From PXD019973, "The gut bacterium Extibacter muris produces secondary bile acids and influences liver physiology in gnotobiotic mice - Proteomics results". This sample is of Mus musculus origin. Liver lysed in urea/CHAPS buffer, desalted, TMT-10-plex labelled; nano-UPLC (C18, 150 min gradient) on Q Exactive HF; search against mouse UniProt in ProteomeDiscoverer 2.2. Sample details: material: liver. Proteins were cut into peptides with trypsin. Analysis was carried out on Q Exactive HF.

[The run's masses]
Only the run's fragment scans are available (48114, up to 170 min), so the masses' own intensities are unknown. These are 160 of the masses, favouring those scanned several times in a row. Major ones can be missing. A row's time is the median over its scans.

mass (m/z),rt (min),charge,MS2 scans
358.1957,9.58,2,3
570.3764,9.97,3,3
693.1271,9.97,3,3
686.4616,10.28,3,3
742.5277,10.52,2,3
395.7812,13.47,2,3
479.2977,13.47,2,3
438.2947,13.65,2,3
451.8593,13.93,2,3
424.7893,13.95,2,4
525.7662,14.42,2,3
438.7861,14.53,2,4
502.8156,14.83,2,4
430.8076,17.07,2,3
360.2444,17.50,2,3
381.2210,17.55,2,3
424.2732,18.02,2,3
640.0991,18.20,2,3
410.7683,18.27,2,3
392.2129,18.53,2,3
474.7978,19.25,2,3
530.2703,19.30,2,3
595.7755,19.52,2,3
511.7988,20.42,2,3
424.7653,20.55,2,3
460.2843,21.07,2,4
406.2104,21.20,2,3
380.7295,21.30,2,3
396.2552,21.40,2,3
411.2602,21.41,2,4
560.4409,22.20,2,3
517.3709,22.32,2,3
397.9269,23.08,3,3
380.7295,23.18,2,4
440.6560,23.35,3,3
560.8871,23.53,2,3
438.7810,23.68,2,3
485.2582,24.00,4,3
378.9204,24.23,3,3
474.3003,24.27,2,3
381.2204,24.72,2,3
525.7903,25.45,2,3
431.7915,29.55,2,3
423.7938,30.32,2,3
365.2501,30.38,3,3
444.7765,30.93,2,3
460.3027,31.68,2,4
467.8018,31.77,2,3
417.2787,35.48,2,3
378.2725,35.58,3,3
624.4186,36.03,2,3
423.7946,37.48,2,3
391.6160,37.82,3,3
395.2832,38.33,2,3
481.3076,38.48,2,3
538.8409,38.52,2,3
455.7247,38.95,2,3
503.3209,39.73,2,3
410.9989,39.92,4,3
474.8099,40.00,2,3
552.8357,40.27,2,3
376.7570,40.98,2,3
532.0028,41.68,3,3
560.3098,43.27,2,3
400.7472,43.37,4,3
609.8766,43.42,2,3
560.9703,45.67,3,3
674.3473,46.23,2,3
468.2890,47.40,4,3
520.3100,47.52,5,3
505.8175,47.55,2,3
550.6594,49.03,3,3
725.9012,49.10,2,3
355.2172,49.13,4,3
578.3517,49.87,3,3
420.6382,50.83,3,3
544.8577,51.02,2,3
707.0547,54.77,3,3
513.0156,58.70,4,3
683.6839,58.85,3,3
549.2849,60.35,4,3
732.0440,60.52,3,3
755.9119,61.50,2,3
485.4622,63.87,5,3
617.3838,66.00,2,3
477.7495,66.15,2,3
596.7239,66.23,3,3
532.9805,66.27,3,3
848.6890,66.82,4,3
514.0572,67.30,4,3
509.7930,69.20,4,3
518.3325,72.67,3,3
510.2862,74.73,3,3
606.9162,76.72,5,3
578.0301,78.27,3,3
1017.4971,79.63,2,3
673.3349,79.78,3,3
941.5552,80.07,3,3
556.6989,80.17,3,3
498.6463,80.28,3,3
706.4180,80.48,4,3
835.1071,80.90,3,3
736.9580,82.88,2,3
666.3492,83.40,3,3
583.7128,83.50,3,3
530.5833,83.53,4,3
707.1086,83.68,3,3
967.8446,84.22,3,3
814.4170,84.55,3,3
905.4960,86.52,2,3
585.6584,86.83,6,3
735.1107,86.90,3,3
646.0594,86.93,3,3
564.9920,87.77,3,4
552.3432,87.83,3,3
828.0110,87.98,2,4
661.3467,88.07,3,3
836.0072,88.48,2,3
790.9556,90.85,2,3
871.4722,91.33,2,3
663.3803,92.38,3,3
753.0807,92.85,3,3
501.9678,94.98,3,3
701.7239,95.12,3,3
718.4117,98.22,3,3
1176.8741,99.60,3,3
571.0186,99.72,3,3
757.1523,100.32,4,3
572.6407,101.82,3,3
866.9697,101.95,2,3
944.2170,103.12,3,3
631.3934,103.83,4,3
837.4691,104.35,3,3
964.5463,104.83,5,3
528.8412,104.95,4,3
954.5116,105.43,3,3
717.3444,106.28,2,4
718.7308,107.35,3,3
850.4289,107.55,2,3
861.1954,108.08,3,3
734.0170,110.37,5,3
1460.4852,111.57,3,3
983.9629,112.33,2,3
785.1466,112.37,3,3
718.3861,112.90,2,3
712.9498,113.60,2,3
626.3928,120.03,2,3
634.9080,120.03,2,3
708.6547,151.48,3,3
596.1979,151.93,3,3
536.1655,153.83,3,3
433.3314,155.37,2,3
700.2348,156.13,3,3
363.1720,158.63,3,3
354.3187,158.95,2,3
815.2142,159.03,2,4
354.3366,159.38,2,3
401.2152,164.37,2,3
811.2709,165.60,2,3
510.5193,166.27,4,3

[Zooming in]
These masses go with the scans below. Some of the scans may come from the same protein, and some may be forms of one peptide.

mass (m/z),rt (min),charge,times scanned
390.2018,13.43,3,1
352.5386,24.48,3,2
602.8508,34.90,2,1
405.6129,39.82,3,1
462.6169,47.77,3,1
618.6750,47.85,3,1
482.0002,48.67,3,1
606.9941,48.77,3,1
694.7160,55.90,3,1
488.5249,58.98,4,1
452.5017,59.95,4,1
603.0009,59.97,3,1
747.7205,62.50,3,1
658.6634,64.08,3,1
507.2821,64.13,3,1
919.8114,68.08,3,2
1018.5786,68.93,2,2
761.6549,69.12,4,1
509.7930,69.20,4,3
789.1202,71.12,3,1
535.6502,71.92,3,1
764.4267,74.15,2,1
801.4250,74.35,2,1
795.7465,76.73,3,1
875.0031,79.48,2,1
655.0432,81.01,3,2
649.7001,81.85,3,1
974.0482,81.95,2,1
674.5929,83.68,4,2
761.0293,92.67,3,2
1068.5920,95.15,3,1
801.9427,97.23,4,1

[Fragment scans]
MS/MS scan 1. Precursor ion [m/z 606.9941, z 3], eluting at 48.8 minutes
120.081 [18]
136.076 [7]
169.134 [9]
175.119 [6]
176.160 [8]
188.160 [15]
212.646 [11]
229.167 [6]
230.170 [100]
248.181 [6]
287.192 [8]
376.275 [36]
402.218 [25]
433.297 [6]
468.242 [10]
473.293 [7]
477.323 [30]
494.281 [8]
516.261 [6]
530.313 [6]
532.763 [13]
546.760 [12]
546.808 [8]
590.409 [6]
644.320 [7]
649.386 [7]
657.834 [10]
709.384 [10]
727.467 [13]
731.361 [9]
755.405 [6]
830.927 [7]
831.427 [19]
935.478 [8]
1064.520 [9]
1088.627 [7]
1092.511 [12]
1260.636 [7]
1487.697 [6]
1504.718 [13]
Call: [TMT6plex]-GDNQSPIELHTK[TMT6plex] plus a sodium ion in place of a proton (+21.982 Da), site not determined (probable)
Labelled peaks: tag ion = 230.170, b1 = 287.192, y1 = 376.275, b2 = 402.218, y2 = 477.323, b3 = 516.261, b4 = 644.320, y10²⁺ = 709.384, y4 = 727.467, a8 = 1064.520, y7 = 1088.627, b8 = 1092.511

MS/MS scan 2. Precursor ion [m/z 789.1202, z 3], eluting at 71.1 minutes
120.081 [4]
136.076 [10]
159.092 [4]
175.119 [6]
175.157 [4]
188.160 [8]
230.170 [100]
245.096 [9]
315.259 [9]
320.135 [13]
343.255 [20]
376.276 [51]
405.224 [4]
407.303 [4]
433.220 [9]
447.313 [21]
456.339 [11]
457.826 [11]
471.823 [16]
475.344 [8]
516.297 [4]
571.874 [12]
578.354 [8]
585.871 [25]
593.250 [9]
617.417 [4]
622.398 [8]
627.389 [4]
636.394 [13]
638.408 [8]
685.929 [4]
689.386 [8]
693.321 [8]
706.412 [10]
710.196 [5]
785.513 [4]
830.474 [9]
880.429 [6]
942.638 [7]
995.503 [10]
Call: [TMT6plex]-LLK[TMT6plex]EPMTVSSDQMAK[TMT6plex] (secure)
Labelled peaks: tag ion = 230.170, a1 = 315.259, b1 = 343.255, y1 = 376.276, b3²⁺ = 407.303, y2 = 447.313, b2 = 456.339, b4²⁺ = 471.823, y3 = 578.354, b6²⁺ = 585.871, b7-H2O²⁺ = 627.389, b7²⁺ = 636.394, b8²⁺ = 685.929, y4-NH3 = 689.386, y4 = 706.412, b11²⁺ = 830.474, b4 = 942.638, y7 = 995.503

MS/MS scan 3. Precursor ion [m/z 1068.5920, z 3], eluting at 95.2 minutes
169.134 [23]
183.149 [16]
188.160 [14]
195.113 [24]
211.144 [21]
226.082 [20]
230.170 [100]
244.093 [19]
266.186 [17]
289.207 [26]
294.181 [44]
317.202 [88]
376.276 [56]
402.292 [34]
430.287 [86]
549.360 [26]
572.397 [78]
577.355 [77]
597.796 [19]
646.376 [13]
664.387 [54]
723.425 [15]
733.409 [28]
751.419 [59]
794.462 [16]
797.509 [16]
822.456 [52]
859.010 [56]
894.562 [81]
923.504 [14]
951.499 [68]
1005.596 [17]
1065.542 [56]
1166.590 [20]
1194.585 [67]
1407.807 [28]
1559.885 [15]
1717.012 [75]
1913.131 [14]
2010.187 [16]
Call: [TMT6plex]-SLFSSAENEPPVPLVGNWRPPQPVK[TMT6plex] (secure)
Labelled peaks: internal-PL-CO = 183.149, internal-PP = 195.113, internal-PL = 211.144, internal-EN-H2O = 226.082, tag ion = 230.170, internal-EN = 244.093, a1 = 289.207, internal-PPV = 294.181, b1 = 317.202, y1 = 376.276, a2 = 402.292, b2 = 430.287, a3 = 549.360, y3 = 572.397, b3 = 577.355, b4-H2O = 646.376, b4 = 664.387, a5 = 723.425, b5-H2O = 733.409, b5 = 751.419, a6 = 794.462, y5 = 797.509, b6 = 822.456, y13²⁺ = 859.010, y6 = 894.562, a7 = 923.504, b7 = 951.499, y16²⁺ = 1005.596, b8 = 1065.542, a9 = 1166.590, b9 = 1194.585, y10 = 1407.807, y13 = 1717.012, y15 = 1913.131, y16 = 2010.187

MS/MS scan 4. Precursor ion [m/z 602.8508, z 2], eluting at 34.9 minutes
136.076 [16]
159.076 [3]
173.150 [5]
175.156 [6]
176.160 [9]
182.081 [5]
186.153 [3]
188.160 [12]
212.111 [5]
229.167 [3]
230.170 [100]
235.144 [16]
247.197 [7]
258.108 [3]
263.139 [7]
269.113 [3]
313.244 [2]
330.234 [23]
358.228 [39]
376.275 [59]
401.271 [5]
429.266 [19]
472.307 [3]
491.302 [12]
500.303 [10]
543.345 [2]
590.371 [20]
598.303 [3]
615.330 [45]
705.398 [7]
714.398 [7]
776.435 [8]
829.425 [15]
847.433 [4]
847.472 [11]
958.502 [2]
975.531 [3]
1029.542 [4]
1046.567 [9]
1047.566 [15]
Call: [TMT6plex]-QAADVDK[TMT6plex] (secure)
Labelled peaks: tag ion = 230.170, internal-AAD = 258.108, a1 = 330.234, b1 = 358.228, y1 = 376.275, a2 = 401.271, b2 = 429.266, a3 = 472.307, y2 = 491.302, b3 = 500.303, y3 = 590.371, b4-NH3 = 598.303, b4 = 615.330, y4 = 705.398, b5 = 714.398, y5 = 776.435, b6 = 829.425, y6 = 847.472

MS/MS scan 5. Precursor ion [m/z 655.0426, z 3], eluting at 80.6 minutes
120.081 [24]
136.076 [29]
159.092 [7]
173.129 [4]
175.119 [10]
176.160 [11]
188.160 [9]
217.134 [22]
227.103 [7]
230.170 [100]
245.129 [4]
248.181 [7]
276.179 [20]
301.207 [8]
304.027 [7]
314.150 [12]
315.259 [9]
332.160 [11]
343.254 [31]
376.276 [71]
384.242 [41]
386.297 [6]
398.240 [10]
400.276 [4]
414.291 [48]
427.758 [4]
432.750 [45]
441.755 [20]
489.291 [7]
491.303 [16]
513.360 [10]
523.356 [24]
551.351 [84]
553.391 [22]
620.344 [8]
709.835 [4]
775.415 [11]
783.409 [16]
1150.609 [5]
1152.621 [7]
Call: [TMT6plex]-LAHPFSLAIYEDK[TMT6plex] at M+1 (secure)
Labelled peaks: imm. F = 120.081, imm. Y = 136.076, internal-PF-CO = 217.134, tag ion = 230.170, internal-PF = 245.129, b3²⁺ = 276.179, internal-PFS-H2O = 314.150, a1 = 315.259, internal-PFS = 332.160, b1 = 343.254, y1 = 376.276, a2 = 386.297, b5²⁺ = 398.240, b2 = 414.291, b6-H2O²⁺ = 432.750, b6²⁺ = 441.755, b7-H2O²⁺ = 489.291, y2 = 491.303, a3 = 523.356, b3 = 551.351, y3 = 620.344, y4 = 783.409, y8-NH3 = 1150.609

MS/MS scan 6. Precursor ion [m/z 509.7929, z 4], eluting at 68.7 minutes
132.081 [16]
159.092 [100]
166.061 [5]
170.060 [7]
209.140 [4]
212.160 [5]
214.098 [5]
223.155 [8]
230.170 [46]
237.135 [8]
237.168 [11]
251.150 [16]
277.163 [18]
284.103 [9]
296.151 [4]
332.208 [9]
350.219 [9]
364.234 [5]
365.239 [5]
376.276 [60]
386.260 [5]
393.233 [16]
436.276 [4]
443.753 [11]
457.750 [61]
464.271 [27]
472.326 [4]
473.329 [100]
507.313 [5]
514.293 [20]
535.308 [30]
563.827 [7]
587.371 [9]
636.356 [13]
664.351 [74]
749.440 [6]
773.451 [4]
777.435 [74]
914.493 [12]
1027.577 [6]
Call: [TMT6plex]-YAAELHLVHWNPK[TMT6plex] (secure)
Labelled peaks: imm. W = 159.092, internal-VH-CO = 209.140, internal-LH-CO = 223.155, tag ion = 230.170, internal-VH = 237.135, y2²⁺ = 237.168, internal-LH = 251.150, internal-HLV = 350.219, internal-LHL = 364.234, a1 = 365.239, y1 = 376.276, b1 = 393.233, a2 = 436.276, b6²⁺ = 457.750, b2 = 464.271, y2 = 473.329, a3 = 507.313, b7²⁺ = 514.293, b3 = 535.308, b8²⁺ = 563.827, y3 = 587.371, a4 = 636.356, b4 = 664.351, a5 = 749.440, y4 = 773.451, b5 = 777.435, b6 = 914.493, b7 = 1027.577

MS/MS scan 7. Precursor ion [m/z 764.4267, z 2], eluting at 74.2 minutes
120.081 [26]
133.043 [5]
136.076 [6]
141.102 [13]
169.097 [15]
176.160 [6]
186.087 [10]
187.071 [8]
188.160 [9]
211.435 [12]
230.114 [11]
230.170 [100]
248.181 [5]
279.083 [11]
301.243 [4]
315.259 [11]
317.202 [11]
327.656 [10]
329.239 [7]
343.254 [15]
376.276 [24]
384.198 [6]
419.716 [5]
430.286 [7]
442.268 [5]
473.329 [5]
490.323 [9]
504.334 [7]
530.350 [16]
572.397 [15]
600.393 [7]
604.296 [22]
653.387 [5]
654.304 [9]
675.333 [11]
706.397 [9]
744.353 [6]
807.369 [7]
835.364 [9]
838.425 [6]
Call: [TMT6plex]-SIFEYEPGK[TMT6plex] (secure)
Labelled peaks: imm. F = 120.081, imm. Y = 136.076, tag ion = 230.170, b1 = 317.202, y1 = 376.276, b2 = 430.286, y3 = 530.350, b4 = 706.397

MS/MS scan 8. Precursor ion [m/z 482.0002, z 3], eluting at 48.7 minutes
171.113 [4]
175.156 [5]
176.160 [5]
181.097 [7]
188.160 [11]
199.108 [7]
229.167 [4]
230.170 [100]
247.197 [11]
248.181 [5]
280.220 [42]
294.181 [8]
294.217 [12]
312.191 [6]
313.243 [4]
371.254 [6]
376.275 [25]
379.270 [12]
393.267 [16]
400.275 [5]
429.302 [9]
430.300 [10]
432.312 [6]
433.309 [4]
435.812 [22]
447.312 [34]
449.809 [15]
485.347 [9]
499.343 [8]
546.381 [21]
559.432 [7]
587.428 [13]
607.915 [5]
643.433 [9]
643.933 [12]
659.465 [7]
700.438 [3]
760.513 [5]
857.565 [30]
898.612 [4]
Call: [TMT6plex]-K[TMT6plex]PTLVAK[TMT6plex] (secure)
Labelled peaks: tag ion = 230.170, internal-PTL-H2O = 294.181, b1²⁺ = 294.217, internal-PTL = 312.191, y1 = 376.275, b3²⁺ = 393.267, y2-H2O = 429.302, y2 = 447.312, b4²⁺ = 449.809, b5²⁺ = 499.343, y3 = 546.381, a1 = 559.432, b1 = 587.428, y4 = 659.465, y5 = 760.513, y6 = 857.565, b4 = 898.612

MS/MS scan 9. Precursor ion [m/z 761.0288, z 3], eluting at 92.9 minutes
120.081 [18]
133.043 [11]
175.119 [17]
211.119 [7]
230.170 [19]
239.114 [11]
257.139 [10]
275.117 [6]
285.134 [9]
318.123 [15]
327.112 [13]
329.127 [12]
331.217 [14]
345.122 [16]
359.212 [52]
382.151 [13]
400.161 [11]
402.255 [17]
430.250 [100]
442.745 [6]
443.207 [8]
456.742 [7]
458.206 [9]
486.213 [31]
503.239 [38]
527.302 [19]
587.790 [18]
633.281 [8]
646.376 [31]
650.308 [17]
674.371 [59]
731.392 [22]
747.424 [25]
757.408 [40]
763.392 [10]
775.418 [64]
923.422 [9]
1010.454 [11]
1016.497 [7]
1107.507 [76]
Call: [TMT6plex]-EAPFTHFDPSC[Carbamidomethyl]LFPAC[Carbamidomethyl]R (secure)
Labelled peaks: imm. F = 120.081, imm. C(cam) = 133.043, y1 = 175.119, internal-TH-CO = 211.119, tag ion = 230.170, internal-TH = 239.114, internal-HF-CO = 257.139, internal-HF = 285.134, y2-NH3 = 318.123, internal-PSC[Carbamidomethyl]-H2O = 327.112, internal-PAC[Carbamidomethyl] = 329.127, a1 = 331.217, internal-PSC[Carbamidomethyl] = 345.122, b1 = 359.212, internal-HFD = 400.161, a2 = 402.255, b2 = 430.250, b6²⁺ = 456.742, internal-PSC[Carbamidomethyl]L = 458.206, y4-NH3 = 486.213, y4 = 503.239, b3 = 527.302, b8²⁺ = 587.790, y5-NH3 = 633.281, a4 = 646.376, y5 = 650.308, b4 = 674.371, a5 = 747.424, b5-H2O = 757.408, y6 = 763.392, b5 = 775.418, y7 = 923.422, y8 = 1010.454, y9 = 1107.507

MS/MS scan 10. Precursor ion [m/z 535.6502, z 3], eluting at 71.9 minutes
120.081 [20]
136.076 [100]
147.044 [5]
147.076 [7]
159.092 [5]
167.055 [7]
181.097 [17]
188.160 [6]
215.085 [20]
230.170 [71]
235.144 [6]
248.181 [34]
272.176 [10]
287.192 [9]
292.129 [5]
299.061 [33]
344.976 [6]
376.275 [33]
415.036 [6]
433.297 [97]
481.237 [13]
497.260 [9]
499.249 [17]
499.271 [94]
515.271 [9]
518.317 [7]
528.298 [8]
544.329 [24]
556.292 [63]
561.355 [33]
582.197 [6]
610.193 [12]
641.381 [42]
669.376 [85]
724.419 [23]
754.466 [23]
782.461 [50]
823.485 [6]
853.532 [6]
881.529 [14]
Call: [TMT6plex]-GPN[Deamidated]GLLVYQGK[TMT6plex] (secure)
Labelled peaks: imm. Y = 136.076, tag ion = 230.170, b1 = 287.192, internal-YQ = 292.129, y1 = 376.275, y2 = 433.297, b3 = 499.271, a4 = 528.298, y3-NH3 = 544.329, b4 = 556.292, y3 = 561.355, a5 = 641.381, b5 = 669.376, y4 = 724.419, a6 = 754.466, b6 = 782.461, y5 = 823.485, a7 = 853.532, b7 = 881.529

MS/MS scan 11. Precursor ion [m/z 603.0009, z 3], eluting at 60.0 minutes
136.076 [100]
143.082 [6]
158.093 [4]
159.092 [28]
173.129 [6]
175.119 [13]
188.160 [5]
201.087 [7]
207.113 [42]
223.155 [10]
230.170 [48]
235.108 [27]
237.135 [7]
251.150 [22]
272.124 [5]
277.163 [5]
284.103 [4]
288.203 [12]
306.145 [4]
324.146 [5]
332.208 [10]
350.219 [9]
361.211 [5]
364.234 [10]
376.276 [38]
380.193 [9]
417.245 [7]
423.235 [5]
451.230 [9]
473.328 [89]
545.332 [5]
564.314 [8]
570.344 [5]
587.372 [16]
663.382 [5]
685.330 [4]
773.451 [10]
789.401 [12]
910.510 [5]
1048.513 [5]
Against scan 6, this peptide measures about 229.16 Da lighter. Shared peaks include scan 6's y1, y2, y3 and y4. Shifted by that mass: scan 6's b2 to 235.108, b3 to 306.145, b6 to 685.330.
Call: YAAELHLVHWNPK[TMT6plex] (secure)
Labelled peaks: imm. Y = 136.076, internal-AA = 143.082, imm. W = 159.092, internal-AE = 201.087, a2 = 207.113, internal-LH-CO = 223.155, tag ion = 230.170, b2 = 235.108, internal-VH = 237.135, internal-LH = 251.150, internal-AAE = 272.124, b3 = 306.145, internal-HW = 324.146, internal-HLV = 350.219, internal-LHL = 364.234, y1 = 376.276, internal-ELH = 380.193, internal-AELH = 451.230, y2 = 473.328, y3-NH3 = 570.344, y3 = 587.372, b6 = 685.330, y4 = 773.451, y5 = 910.510

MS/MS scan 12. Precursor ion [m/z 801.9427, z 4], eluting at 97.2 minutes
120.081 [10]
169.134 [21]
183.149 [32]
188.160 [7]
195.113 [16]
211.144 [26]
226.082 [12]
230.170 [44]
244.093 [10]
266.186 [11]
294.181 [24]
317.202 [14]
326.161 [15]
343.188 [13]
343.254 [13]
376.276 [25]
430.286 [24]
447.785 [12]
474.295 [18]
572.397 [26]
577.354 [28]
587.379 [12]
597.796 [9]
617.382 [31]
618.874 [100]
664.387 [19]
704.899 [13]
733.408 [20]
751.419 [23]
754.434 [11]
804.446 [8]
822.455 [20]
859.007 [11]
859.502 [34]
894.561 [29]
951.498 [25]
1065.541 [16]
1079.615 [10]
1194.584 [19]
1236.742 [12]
Relative to scan 3, this peptide measures about 0.99 Da heavier. Shared peaks include that scan's b5, b6, b7, b8, b9, y1, y3 and y6. Shifted by that mass, divided by the ion's charge: scan 3's y13²⁺ to 859.502.
Call: [TMT6plex]-SLFSSAENEPPVPLVGN[Deamidated]WRPPQPVK[TMT6plex] (secure)
Labelled peaks: imm. F = 120.081, internal-PL-CO = 183.149, internal-PP = 195.113, internal-PL = 211.144, internal-EN-H2O = 226.082, tag ion = 230.170, internal-EN = 244.093, internal-PPV = 294.181, b1 = 317.202, internal-WR = 343.188, y1 = 376.276, b2 = 430.286, y6²⁺ = 447.785, y3 = 572.397, b3 = 577.354, y8²⁺ = 618.874, b4 = 664.387, y10²⁺ = 704.899, b5-H2O = 733.408, b5 = 751.419, y11²⁺ = 754.434, b6-H2O = 804.446, b6 = 822.455, y13²⁺ = 859.502, y6 = 894.561, b7 = 951.498, b8 = 1065.541, b9 = 1194.584, y8 = 1236.742

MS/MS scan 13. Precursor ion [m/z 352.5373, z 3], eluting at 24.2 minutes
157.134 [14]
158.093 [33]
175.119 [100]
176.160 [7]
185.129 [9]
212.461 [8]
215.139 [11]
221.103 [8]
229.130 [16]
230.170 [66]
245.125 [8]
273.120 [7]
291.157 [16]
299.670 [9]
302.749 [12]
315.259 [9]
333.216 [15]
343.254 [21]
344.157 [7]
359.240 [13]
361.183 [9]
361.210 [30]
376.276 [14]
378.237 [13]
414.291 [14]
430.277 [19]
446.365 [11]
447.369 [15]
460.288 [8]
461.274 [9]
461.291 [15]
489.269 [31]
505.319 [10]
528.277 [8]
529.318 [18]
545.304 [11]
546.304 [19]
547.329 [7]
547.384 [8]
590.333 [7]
Call: [TMT6plex]-MQHAIAR (secure)
Labelled peaks: y1-NH3 = 158.093, y1 = 175.119, y2-NH3 = 229.130, tag ion = 230.170, a1 = 333.216, y3 = 359.240, b1 = 361.210, y4 = 430.277, a2 = 461.274, b2 = 489.269

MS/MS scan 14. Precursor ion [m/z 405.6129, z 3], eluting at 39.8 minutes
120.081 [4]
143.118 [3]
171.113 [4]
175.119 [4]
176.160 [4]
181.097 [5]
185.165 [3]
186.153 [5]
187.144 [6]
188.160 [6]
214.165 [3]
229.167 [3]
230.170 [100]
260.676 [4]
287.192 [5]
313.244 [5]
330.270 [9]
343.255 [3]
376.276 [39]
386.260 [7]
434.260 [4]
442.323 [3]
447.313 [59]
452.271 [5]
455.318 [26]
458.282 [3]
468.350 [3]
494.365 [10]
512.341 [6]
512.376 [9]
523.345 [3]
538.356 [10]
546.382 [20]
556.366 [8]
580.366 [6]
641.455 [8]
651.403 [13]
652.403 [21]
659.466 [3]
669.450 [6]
Relative to scan 8, the neutral mass is about 229.16 Da lighter. Recurring here: scan 8's y1, y2, y3 and y4. Shifted by that mass: scan 8's b4 to 669.450.
Call: K[TMT6plex]PTLVAK[TMT6plex] (probable)
Labelled peaks: internal-VA-CO = 143.118, internal-VA = 171.113, tag ion = 230.170, a1 = 330.270, y1 = 376.276, y2 = 447.313, b2 = 455.318, b3-H2O = 538.356, y3 = 546.382, b3 = 556.366, y4-H2O = 641.455, y4 = 659.466, b4 = 669.450

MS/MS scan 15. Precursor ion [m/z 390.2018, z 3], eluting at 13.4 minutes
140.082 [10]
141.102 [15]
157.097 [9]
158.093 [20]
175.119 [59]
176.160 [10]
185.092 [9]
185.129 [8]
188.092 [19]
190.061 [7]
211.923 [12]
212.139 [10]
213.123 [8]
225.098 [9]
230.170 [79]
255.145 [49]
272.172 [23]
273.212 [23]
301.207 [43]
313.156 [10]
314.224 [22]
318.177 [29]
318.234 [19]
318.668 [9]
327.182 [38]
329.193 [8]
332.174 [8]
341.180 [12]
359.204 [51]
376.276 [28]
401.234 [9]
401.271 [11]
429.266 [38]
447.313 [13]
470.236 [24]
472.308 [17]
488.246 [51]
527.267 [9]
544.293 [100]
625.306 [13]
Call: [TMT6plex]-AQDHESPR (secure)
Labelled peaks: internal-SP-CO = 157.097, y1-NH3 = 158.093, y1 = 175.119, internal-SP = 185.092, tag ion = 230.170, y2-NH3 = 255.145, y2 = 272.172, a1 = 273.212, b1 = 301.207, y5²⁺ = 313.156, b4-H2O²⁺ = 332.174, b4²⁺ = 341.180, y3 = 359.204, a2 = 401.271, b2 = 429.266, y4-H2O = 470.236, y4 = 488.246, b3-NH3 = 527.267, b3 = 544.293, y5 = 625.306

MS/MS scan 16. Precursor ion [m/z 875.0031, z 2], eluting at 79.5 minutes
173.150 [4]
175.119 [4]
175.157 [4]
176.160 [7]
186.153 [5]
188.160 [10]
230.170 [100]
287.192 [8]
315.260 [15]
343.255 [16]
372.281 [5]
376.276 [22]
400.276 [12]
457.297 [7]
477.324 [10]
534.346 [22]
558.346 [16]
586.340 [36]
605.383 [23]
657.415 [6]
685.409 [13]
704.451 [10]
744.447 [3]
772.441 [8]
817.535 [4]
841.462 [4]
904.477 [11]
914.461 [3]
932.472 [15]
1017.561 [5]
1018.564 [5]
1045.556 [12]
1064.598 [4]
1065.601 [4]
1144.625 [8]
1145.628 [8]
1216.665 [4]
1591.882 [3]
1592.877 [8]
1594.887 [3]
Call: [TMT6plex]-LGGEVSC[Carbamidomethyl]LVAGTK[TMT6plex] (secure)
Labelled peaks: tag ion = 230.170, a1 = 315.260, b1 = 343.255, a2 = 372.281, y1 = 376.276, b2 = 400.276, b3 = 457.297, y2 = 477.324, y3 = 534.346, a4 = 558.346, b4 = 586.340, y4 = 605.383, a5 = 657.415, b5 = 685.409, y5 = 704.451, a6 = 744.447, b6 = 772.441, y6 = 817.535, a7 = 904.477, b7-H2O = 914.461, b7 = 932.472, a8 = 1017.561, a8+i = 1018.564, b8 = 1045.556, y8 = 1064.598, y8+i = 1065.601, b9 = 1144.625, b9+i = 1145.628

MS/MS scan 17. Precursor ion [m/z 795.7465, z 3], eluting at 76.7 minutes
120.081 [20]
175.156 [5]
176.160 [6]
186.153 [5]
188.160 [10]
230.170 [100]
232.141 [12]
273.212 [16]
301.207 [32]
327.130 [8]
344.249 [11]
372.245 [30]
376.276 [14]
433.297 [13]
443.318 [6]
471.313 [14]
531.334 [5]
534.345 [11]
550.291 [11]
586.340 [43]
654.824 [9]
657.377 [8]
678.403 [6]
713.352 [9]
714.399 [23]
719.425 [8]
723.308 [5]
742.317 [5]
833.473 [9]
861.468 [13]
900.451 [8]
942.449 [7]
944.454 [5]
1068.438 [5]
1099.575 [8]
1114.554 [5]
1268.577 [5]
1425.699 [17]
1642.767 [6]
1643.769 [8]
Call: unidentified

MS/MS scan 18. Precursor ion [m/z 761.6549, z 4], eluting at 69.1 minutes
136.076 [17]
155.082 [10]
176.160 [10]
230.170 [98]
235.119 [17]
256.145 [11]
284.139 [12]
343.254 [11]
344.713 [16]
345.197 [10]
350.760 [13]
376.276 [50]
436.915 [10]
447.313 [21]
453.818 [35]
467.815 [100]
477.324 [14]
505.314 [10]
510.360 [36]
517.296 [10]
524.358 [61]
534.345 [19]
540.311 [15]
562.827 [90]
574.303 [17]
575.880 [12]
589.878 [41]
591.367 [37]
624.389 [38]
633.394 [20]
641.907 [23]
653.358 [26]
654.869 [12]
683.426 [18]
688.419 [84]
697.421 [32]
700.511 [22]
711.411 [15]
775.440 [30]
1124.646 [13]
Call: [TMT6plex]-DIK[TMT6plex]H[Carbamidomethyl]DPSLQPWSASYDPGSAK[TMT6plex] (favoured)
Labelled peaks: imm. Y = 136.076, tag ion = 230.170, y5²⁺ = 344.713, b1 = 345.197, y1 = 376.276, b7³⁺ = 436.915, y2 = 447.313, b4²⁺ = 505.314, b9³⁺ = 517.296, y3 = 534.345, b5²⁺ = 562.827, y4 = 591.367, b7²⁺ = 654.869, y5 = 688.419, b8²⁺ = 711.411, b9²⁺ = 775.440, b5 = 1124.646

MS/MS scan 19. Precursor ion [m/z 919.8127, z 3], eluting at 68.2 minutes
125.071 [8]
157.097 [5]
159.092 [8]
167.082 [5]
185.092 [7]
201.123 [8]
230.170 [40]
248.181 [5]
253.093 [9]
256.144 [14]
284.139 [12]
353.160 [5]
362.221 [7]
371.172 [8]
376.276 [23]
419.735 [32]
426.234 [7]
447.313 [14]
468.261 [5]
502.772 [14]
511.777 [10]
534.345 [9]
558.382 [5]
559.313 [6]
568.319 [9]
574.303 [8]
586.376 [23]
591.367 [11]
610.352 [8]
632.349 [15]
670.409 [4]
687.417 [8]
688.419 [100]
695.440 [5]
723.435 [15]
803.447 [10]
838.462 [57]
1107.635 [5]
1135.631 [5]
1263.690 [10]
Call: DIK[TMT6plex]HDPSLQPWSASYDPGSAK[TMT6plex] (secure)
Labelled peaks: internal-PS-CO = 157.097, imm. W = 159.092, internal-PS-H2O = 167.082, internal-PS = 185.092, a2 = 201.123, tag ion = 230.170, internal-HD = 253.093, internal-PW-CO = 256.144, internal-PW = 284.139, internal-PWS-H2O = 353.160, b4²⁺ = 362.221, internal-PWS = 371.172, y1 = 376.276, b5²⁺ = 419.735, internal-PSLQ = 426.234, y2 = 447.313, b6²⁺ = 468.261, b7-H2O²⁺ = 502.772, b7²⁺ = 511.777, y3 = 534.345, a3 = 558.382, b8-H2O²⁺ = 559.313, b8²⁺ = 568.319, b3 = 586.376, y4 = 591.367, internal-K[TMT6plex]HD = 610.352, b9²⁺ = 632.349, y5-H2O = 670.409, y5 = 688.419, a4 = 695.440, b4 = 723.435, y6 = 803.447, b5 = 838.462, a8 = 1107.635, b8 = 1135.631, b9 = 1263.690

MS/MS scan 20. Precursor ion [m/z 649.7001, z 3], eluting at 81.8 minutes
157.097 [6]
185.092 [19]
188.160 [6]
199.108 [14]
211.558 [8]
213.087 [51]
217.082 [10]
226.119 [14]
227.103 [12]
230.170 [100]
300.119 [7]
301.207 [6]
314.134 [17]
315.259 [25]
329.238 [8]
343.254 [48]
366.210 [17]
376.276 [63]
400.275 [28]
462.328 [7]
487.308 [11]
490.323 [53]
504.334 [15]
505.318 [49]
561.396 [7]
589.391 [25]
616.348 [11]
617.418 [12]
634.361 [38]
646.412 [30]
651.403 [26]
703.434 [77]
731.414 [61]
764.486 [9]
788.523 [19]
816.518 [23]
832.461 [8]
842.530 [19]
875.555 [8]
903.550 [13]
Call: [TMT6plex]-IFVGGLSPDTPEEK[TMT6plex] (secure)
Labelled peaks: internal-VG = 157.097, internal-SP = 185.092, internal-TP = 199.108, internal-PD = 213.087, internal-DT = 217.082, internal-PE = 227.103, tag ion = 230.170, internal-SPD = 300.119, internal-PDT = 314.134, a1 = 315.259, b1 = 343.254, y4²⁺ = 366.210, y1 = 376.276, a2 = 462.328, y2-H2O = 487.308, b2 = 490.323, y2 = 505.318, a3 = 561.396, b3 = 589.391, y3-H2O = 616.348, y3 = 634.361, b4 = 646.412, b5 = 703.434, y4 = 731.414, a6 = 788.523, b6 = 816.518, y5 = 832.461, a7 = 875.555, b7 = 903.550

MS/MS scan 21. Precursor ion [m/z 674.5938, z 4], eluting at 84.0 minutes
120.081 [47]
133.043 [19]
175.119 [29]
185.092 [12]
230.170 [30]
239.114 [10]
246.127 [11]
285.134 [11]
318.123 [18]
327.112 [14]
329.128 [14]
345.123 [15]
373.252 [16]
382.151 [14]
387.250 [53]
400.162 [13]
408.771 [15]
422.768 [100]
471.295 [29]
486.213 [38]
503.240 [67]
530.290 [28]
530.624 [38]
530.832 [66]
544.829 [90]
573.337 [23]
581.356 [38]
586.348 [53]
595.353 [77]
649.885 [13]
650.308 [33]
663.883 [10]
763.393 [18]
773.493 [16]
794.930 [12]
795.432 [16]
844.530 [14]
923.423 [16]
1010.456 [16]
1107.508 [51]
Against scan 9, the neutral mass is about 414.28 Da heavier. Shared peaks include scan 9's y1, y4, y5, y6, y7, y8 and y9. Shifted by that mass, divided by the ion's charge: that scan's b1 to 773.493 (b3 here), b2 to 844.530 (b4 here), b6²⁺ to 663.883 (b8²⁺ here), b8²⁺ to 794.930 (b10²⁺ here).
Call: [TMT6plex]-GK[TMT6plex]EAPFTHFDPSC[Carbamidomethyl]LFPAC[Carbamidomethyl]R (secure)
Labelled peaks: imm. F = 120.081, imm. C(cam) = 133.043, y1 = 175.119, internal-PS = 185.092, tag ion = 230.170, internal-TH = 239.114, internal-HF = 285.134, y2-NH3 = 318.123, internal-PSC[Carbamidomethyl]-H2O = 327.112, internal-PAC[Carbamidomethyl] = 329.128, internal-PSC[Carbamidomethyl] = 345.123, b3²⁺ = 387.250, internal-HFD = 400.162, b4²⁺ = 422.768, b5²⁺ = 471.295, y4-NH3 = 486.213, y4 = 503.240, b10³⁺ = 530.290, b10³⁺+i = 530.624, b6²⁺ = 544.829, b7-H2O²⁺ = 586.348, b7²⁺ = 595.353, y5 = 650.308, b8²⁺ = 663.883, y6 = 763.393, b3 = 773.493, b10²⁺ = 794.930, b10²⁺+i = 795.432, b4 = 844.530, y7 = 923.423, y8 = 1010.456, y9 = 1107.508

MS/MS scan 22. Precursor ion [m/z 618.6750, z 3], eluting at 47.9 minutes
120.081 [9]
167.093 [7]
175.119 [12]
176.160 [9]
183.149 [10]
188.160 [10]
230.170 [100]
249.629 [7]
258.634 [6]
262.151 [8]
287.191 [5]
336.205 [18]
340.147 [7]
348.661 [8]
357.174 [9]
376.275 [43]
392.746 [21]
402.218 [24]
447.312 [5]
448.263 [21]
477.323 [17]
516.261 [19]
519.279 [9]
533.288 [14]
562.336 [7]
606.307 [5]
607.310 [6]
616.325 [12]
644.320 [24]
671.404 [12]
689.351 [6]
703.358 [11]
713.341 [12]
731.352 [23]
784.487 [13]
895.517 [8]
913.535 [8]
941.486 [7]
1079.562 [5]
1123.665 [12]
Compared with scan 1, this peptide measures about 35.04 Da heavier. Shared peaks include that scan's b1, b2, b3, b4, y1 and y2. Shifted by that mass: scan 1's y7 to 1123.665.
Call: [TMT6plex]-GDNQSPIELH[Carbamidomethyl]TK[TMT6plex] (probable)
Labelled peaks: tag ion = 230.170, b1 = 287.191, y3²⁺ = 336.205, y1 = 376.275, y4²⁺ = 392.746, b2 = 402.218, y5-H2O²⁺ = 448.263, y2 = 477.323, b3 = 516.261, y7²⁺ = 562.336, a4 = 616.325, b4 = 644.320, y3 = 671.404, b10²⁺ = 689.351, a5 = 703.358, b5-H2O = 713.341, b5 = 731.352, y4 = 784.487, y5-H2O = 895.517, y5 = 913.535, b7 = 941.486, y7 = 1123.665

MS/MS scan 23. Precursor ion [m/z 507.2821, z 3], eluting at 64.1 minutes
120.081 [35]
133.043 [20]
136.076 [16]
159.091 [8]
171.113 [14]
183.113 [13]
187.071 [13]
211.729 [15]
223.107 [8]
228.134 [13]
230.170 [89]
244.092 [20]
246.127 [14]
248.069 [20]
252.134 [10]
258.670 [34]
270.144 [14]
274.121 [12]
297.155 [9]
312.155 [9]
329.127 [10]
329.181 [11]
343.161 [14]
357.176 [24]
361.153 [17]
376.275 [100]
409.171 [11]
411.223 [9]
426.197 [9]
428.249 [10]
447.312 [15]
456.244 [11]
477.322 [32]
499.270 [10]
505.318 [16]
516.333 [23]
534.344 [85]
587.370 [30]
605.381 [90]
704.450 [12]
Against scan 16, this peptide measures about 229.17 Da lighter. Recurring here: that scan's y1, y2, y3, y4 and y5. Shifted by that mass: scan 16's b2 to 171.113, b3 to 228.134, b4 to 357.176, b5 to 456.244.
Call: LGGEVSC[Carbamidomethyl]LVAGTK[TMT6plex] (secure)
Labelled peaks: imm. C(cam) = 133.043, b2 = 171.113, internal-GE = 187.071, b3 = 228.134, tag ion = 230.170, internal-GGE = 244.092, internal-C[Carbamidomethyl]L-CO = 246.127, internal-SC[Carbamidomethyl] = 248.069, y3-H2O²⁺ = 258.670, internal-C[Carbamidomethyl]L = 274.121, a4 = 329.181, internal-GGEV = 343.161, b4 = 357.176, internal-SC[Carbamidomethyl]L = 361.153, y1 = 376.275, a5 = 428.249, b5 = 456.244, y2 = 477.322, y3-H2O = 516.333, y3 = 534.344, y4-H2O = 587.370, y4 = 605.381, y5 = 704.450

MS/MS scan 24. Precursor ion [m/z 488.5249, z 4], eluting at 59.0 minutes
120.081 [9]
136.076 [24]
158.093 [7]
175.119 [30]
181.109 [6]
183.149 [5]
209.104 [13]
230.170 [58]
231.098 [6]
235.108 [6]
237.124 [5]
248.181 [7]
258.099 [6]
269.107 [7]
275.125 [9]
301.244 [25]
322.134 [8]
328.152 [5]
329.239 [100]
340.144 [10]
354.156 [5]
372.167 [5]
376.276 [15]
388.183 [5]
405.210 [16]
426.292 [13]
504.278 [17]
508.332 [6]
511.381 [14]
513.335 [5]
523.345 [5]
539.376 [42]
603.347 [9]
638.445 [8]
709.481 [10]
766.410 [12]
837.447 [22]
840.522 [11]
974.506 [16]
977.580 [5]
Call: [TMT6plex]-VPLVAMHHAYVVTER (secure)
Labelled peaks: imm. Y = 136.076, y1-NH3 = 158.093, y1 = 175.119, internal-HA-CO = 181.109, internal-HA = 209.104, tag ion = 230.170, internal-TE = 231.098, internal-AY = 235.108, internal-MH = 269.107, internal-HH = 275.125, a1 = 301.244, b1 = 329.239, internal-AMH = 340.144, internal-HAY = 372.167, y3-NH3 = 388.183, y3 = 405.210, b2 = 426.292, y4 = 504.278, a3 = 511.381, b3 = 539.376, y5 = 603.347, b4 = 638.445, b5 = 709.481, y6 = 766.410, y7 = 837.447, b6 = 840.522, y8 = 974.506, b7 = 977.580

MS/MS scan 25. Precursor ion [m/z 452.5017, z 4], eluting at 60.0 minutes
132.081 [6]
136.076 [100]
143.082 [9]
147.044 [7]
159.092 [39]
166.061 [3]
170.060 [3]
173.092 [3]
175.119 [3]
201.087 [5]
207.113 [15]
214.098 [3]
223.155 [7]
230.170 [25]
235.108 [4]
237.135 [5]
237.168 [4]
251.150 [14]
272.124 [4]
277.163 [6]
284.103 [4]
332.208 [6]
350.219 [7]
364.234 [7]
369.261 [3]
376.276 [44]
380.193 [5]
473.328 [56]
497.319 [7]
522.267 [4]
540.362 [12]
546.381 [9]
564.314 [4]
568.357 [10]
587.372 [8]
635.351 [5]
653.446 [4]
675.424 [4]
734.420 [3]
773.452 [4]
Same neutral mass as scan 11, at another charge and at about the same time. The peaks in common include that scan's b2, y1, y2, y3 and y4.
Call: YAAELHLVHWNPK[TMT6plex] (favoured)
Labelled peaks: imm. Y = 136.076, internal-AA = 143.082, imm. W = 159.092, internal-AE-CO = 173.092, internal-AE = 201.087, a2 = 207.113, internal-LH-CO = 223.155, tag ion = 230.170, b2 = 235.108, internal-VH = 237.135, y2²⁺ = 237.168, internal-LH = 251.150, internal-AAE = 272.124, internal-HLV = 350.219, internal-LHL = 364.234, y1 = 376.276, internal-ELH = 380.193, y2 = 473.328, y3 = 587.372, y4 = 773.452

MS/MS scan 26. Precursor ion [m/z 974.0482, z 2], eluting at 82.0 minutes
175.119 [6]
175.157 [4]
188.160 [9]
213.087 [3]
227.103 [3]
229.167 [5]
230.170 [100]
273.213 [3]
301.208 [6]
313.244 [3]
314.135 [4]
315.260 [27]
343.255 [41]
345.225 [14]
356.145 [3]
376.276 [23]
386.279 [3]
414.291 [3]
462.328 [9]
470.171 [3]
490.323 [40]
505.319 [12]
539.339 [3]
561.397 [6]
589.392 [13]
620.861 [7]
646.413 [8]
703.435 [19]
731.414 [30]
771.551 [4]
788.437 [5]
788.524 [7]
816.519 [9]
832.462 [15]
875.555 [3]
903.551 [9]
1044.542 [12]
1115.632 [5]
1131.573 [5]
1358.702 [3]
Same neutral mass as scan 20, at another charge and at about the same time. Recurring here: scan 20's b4, b5, b6, b7, y1, y2, y4 and y5.
Call: [TMT6plex]-IFVGGLSPDTPEEK[TMT6plex] (secure)
Labelled peaks: internal-PD = 213.087, internal-PE = 227.103, tag ion = 230.170, internal-PDT = 314.135, a1 = 315.260, b1 = 343.255, internal-PEE = 356.145, y1 = 376.276, a2 = 462.328, b2 = 490.323, y2 = 505.319, a3 = 561.397, b3 = 589.392, b4 = 646.413, b5 = 703.435, y4 = 731.414, a6 = 788.524, b6 = 816.519, y5 = 832.462, a7 = 875.555, b7 = 903.551, y7 = 1044.542, b9 = 1115.632, y8 = 1131.573, y11 = 1358.702

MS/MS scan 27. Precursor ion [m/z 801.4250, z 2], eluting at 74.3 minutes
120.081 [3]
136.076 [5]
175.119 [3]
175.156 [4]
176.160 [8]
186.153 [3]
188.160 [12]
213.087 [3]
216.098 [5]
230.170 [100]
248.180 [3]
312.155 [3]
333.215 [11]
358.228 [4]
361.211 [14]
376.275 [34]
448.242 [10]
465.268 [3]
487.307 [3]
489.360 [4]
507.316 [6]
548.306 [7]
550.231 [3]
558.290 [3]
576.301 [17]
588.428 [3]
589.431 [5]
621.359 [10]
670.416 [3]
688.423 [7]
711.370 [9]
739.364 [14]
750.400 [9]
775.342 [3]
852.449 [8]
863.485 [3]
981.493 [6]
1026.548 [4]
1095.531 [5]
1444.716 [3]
Call: [TMT6plex]-MSQYLENMK[TMT6plex] (secure)
Labelled peaks: imm. Y = 136.076, internal-SQ = 216.098, tag ion = 230.170, a1 = 333.215, b1 = 361.211, y1 = 376.275, b2 = 448.242, y2 = 507.316, a3 = 548.306, b3-H2O = 558.290, b3 = 576.301, y3 = 621.359, a4 = 711.370, b4 = 739.364, y4 = 750.400, b5 = 852.449, y5 = 863.485, b6 = 981.493, y6 = 1026.548, b7 = 1095.531

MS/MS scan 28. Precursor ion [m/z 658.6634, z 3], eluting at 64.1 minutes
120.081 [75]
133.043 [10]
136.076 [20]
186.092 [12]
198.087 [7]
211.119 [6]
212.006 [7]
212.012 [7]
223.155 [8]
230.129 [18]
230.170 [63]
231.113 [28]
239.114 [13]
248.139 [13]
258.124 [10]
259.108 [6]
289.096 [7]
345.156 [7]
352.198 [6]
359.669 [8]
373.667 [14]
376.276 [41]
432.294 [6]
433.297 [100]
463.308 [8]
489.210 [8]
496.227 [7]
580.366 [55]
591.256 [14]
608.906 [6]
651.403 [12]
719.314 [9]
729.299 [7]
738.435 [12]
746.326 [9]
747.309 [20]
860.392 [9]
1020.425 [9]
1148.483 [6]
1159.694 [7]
Call: QFSYTHIC[Carbamidomethyl]AGASAFGK[TMT6plex] (probable)
Labelled peaks: imm. F = 120.081, imm. C(cam) = 133.043, imm. Y = 136.076, internal-TH-CO = 211.119, tag ion = 230.170, internal-TH = 239.114, a2 = 248.139, b2-H2O = 258.124, b2-NH3 = 259.108, internal-C[Carbamidomethyl]AG = 289.096, b3-H2O = 345.156, internal-THI = 352.198, b6-H2O²⁺ = 373.667, y1 = 376.276, y2 = 433.297, internal-SYTH = 489.210, y3 = 580.366, y4 = 651.403, y5 = 738.435, b6-H2O = 746.326, b6-NH3 = 747.309, b7-NH3 = 860.392, b8-NH3 = 1020.425, b10-NH3 = 1148.483

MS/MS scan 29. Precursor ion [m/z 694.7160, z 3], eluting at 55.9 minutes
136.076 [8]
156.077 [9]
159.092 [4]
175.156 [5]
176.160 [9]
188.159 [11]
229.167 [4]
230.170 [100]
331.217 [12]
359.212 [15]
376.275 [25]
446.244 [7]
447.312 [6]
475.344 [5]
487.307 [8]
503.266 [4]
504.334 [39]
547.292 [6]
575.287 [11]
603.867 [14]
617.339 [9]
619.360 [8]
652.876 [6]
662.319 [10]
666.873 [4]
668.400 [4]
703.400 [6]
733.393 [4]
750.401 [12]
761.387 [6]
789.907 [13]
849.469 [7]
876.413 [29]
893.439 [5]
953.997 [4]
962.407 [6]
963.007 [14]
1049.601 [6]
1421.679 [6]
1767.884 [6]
Call: [TMT6plex]-ESESVDK[TMT6plex]VMDQK[TMT6plex] (secure)
Labelled peaks: tag ion = 230.170, a1 = 331.217, b1 = 359.212, y1 = 376.275, b2 = 446.244, y2-NH3 = 487.307, y2 = 504.334, a3 = 547.292, b3 = 575.287, y6²⁺ = 603.867, b7²⁺ = 617.339, y3 = 619.360, b4 = 662.319, b8²⁺ = 666.873, internal-DK[TMT6plex]VM = 703.400, a5 = 733.393, y4 = 750.401, b5 = 761.387, b10²⁺ = 789.907, y5 = 849.469, b6 = 876.413

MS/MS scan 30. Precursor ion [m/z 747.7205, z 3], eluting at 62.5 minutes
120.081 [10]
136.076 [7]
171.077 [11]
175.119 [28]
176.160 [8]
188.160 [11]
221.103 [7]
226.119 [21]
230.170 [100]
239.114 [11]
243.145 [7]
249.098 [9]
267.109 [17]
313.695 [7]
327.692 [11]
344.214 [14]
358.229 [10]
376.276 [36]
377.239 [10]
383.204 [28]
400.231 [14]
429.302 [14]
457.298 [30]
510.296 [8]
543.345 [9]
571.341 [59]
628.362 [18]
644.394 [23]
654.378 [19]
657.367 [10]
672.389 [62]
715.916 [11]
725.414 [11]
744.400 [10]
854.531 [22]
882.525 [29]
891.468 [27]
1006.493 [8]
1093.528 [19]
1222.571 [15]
Call: [TMT6plex]-GGLNTPLHESDFSGVTPQR (secure)
Labelled peaks: imm. F = 120.081, y1 = 175.119, internal-PQ = 226.119, tag ion = 230.170, internal-HE-CO = 239.114, internal-HE-H2O = 249.098, internal-HE = 267.109, b2 = 344.214, y3-NH3 = 383.204, y3 = 400.231, a3 = 429.302, b3 = 457.298, b8²⁺ = 510.296, a4 = 543.345, b4 = 571.341, a5 = 644.394, b5-H2O = 654.378, y6 = 657.367, b5 = 672.389, y7 = 744.400, a7 = 854.531, b7 = 882.525, y8 = 891.468, y9 = 1006.493, y10 = 1093.528, y11 = 1222.571

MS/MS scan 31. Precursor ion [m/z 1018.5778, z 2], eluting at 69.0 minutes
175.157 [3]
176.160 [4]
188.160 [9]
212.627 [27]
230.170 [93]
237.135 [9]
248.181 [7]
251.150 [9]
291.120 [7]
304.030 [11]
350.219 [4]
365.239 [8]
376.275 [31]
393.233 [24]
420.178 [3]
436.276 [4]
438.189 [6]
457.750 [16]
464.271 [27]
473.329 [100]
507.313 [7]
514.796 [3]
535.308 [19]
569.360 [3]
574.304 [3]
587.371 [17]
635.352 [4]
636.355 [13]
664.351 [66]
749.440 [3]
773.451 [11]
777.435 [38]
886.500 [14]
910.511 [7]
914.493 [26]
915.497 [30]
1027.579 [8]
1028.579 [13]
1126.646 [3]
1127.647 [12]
Same neutral mass as scan 6, at another charge and at about the same time. Recurring here: scan 6's b5, b6, b6²⁺, b7, y1, y2, y3 and y4.
Call: [TMT6plex]-YAAELHLVHWNPK[TMT6plex] (secure)
Labelled peaks: tag ion = 230.170, internal-VH = 237.135, internal-LH = 251.150, internal-HLV = 350.219, a1 = 365.239, y1 = 376.275, b1 = 393.233, a2 = 436.276, internal-HWN = 438.189, b6²⁺ = 457.750, b2 = 464.271, y2 = 473.329, a3 = 507.313, b3 = 535.308, y3-H2O = 569.360, y3 = 587.371, a4 = 636.355, b4 = 664.351, a5 = 749.440, y4 = 773.451, b5 = 777.435, a6 = 886.500, y5 = 910.511, b6 = 914.493, b6+i = 915.497, b7 = 1027.579, b8 = 1126.646

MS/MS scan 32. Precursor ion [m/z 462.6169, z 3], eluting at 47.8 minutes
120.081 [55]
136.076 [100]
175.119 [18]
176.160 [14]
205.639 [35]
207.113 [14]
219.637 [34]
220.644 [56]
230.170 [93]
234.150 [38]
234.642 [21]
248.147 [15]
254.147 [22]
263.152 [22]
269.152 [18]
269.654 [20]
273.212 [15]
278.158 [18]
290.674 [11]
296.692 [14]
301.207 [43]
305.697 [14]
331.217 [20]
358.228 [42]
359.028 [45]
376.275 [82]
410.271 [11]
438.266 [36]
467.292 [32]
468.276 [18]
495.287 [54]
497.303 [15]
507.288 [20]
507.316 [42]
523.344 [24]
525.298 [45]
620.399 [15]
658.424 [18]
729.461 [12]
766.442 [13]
Call: [TMT6plex]-AHSIQIMK[TMT6plex] (secure)
Labelled peaks: b2²⁺ = 219.637, tag ion = 230.170, b3-H2O²⁺ = 254.147, b3²⁺ = 263.152, a1 = 273.212, b1 = 301.207, y1 = 376.275, a2 = 410.271, b2 = 438.266, a3 = 497.303, b3-H2O = 507.288, y2 = 507.316, b3 = 525.298, y3 = 620.399, b5 = 766.442

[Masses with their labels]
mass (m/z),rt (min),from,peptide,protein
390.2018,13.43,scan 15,[TMT6plex]-AQDHESPR,a variant or close relative of Sorbs2
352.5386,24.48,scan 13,[TMT6plex]-MQHAIAR,Pklr
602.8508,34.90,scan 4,[TMT6plex]-QAADVDK[TMT6plex],Blvrb
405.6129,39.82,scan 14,K[TMT6plex]PTLVAK[TMT6plex],Eef1d
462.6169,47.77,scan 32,[TMT6plex]-AHSIQIMK[TMT6plex],Rpl18a
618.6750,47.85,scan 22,[TMT6plex]-GDNQSPIELH[Carbamidomethyl]TK[TMT6plex],Ca3
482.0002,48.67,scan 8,[TMT6plex]-K[TMT6plex]PTLVAK[TMT6plex],Eef1d
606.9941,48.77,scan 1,[TMT6plex]-GDNQSPIELHTK[TMT6plex] + a sodium ion in place of a proton (+21.982 Da) (site open),Ca3
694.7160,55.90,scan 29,[TMT6plex]-ESESVDK[TMT6plex]VMDQK[TMT6plex],Hnrnpd
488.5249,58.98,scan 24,[TMT6plex]-VPLVAMHHAYVVTER,Sardh
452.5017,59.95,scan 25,YAAELHLVHWNPK[TMT6plex] (uncertain),"Ca3, if the peptide is right"
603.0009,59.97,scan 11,YAAELHLVHWNPK[TMT6plex],Ca3
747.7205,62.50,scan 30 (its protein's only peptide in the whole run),[TMT6plex]-GGLNTPLHESDFSGVTPQR,Cdc5l (rests on one peptide)
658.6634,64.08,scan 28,QFSYTHIC[Carbamidomethyl]AGASAFGK[TMT6plex],Etfa
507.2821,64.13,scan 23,LGGEVSC[Carbamidomethyl]LVAGTK[TMT6plex],Etfa
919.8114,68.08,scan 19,DIK[TMT6plex]HDPSLQPWSASYDPGSAK[TMT6plex],Ca3
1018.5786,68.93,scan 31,[TMT6plex]-YAAELHLVHWNPK[TMT6plex],Ca3
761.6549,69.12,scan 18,[TMT6plex]-DIK[TMT6plex]H[Carbamidomethyl]DPSLQPWSASYDPGSAK[TMT6plex] (uncertain),"Ca3, if the peptide is right"
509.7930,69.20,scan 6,[TMT6plex]-YAAELHLVHWNPK[TMT6plex],Ca3
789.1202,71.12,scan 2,[TMT6plex]-LLK[TMT6plex]EPMTVSSDQMAK[TMT6plex],Ca3
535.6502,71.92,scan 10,[TMT6plex]-GPN[Deamidated]GLLVYQGK[TMT6plex],Cyb5r3
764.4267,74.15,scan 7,[TMT6plex]-SIFEYEPGK[TMT6plex],Sorbs2
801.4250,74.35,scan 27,[TMT6plex]-MSQYLENMK[TMT6plex],Cyb5r3
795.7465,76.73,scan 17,unknown,-
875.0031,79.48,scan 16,[TMT6plex]-LGGEVSC[Carbamidomethyl]LVAGTK[TMT6plex],Etfa
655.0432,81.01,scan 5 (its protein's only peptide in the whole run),[TMT6plex]-LAHPFSLAIYEDK[TMT6plex] at M+1,Ldlr (rests on one peptide)
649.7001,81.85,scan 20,[TMT6plex]-IFVGGLSPDTPEEK[TMT6plex],Hnrnpd
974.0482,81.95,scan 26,[TMT6plex]-IFVGGLSPDTPEEK[TMT6plex],Hnrnpd
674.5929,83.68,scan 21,[TMT6plex]-GK[TMT6plex]EAPFTHFDPSC[Carbamidomethyl]LFPAC[Carbamidomethyl]R,Ca3
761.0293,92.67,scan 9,[TMT6plex]-EAPFTHFDPSC[Carbamidomethyl]LFPAC[Carbamidomethyl]R,Ca3
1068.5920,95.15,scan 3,[TMT6plex]-SLFSSAENEPPVPLVGNWRPPQPVK[TMT6plex],Ca3
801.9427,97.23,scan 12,[TMT6plex]-SLFSSAENEPPVPLVGN[Deamidated]WRPPQPVK[TMT6plex],Ca3

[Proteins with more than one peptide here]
- Scans 1, 2, 3, 6, 9, 11, 12, 19, 21, 22 and 31: 7 peptides of Carbonic anhydrase 3 (Ca3, P16015). These scans cover residues 25-57, 114-126, 170-188, 210-224 and 227-251 of its 260 residues. Scans 18 and 25 may belong here too.
- Scans 7 and 15: 2 peptides of Sorbin and SH3 domain-containing protein 2 (Sorbs2, Q3UTJ2) or of its close relatives.
- Scans 10 and 27: 2 peptides of NADH-cytochrome b5 reductase 3 (Cyb5r3, Q9DCN2). These scans cover residues 127-135 and 144-154 of its 301 residues.
- Scans 16, 23 and 28: 2 peptides of Electron transfer flavoprotein subunit alpha, mitochondrial (Etfa, Q99LC5). These scans cover residues 47-59 and 102-117 of its 333 residues.
- Scans 20, 26 and 29: 2 peptides of Heterogeneous nuclear ribonucleoprotein D0 (Hnrnpd, Q60668). These scans cover residues 147-158 and 184-197 of its 355 residues.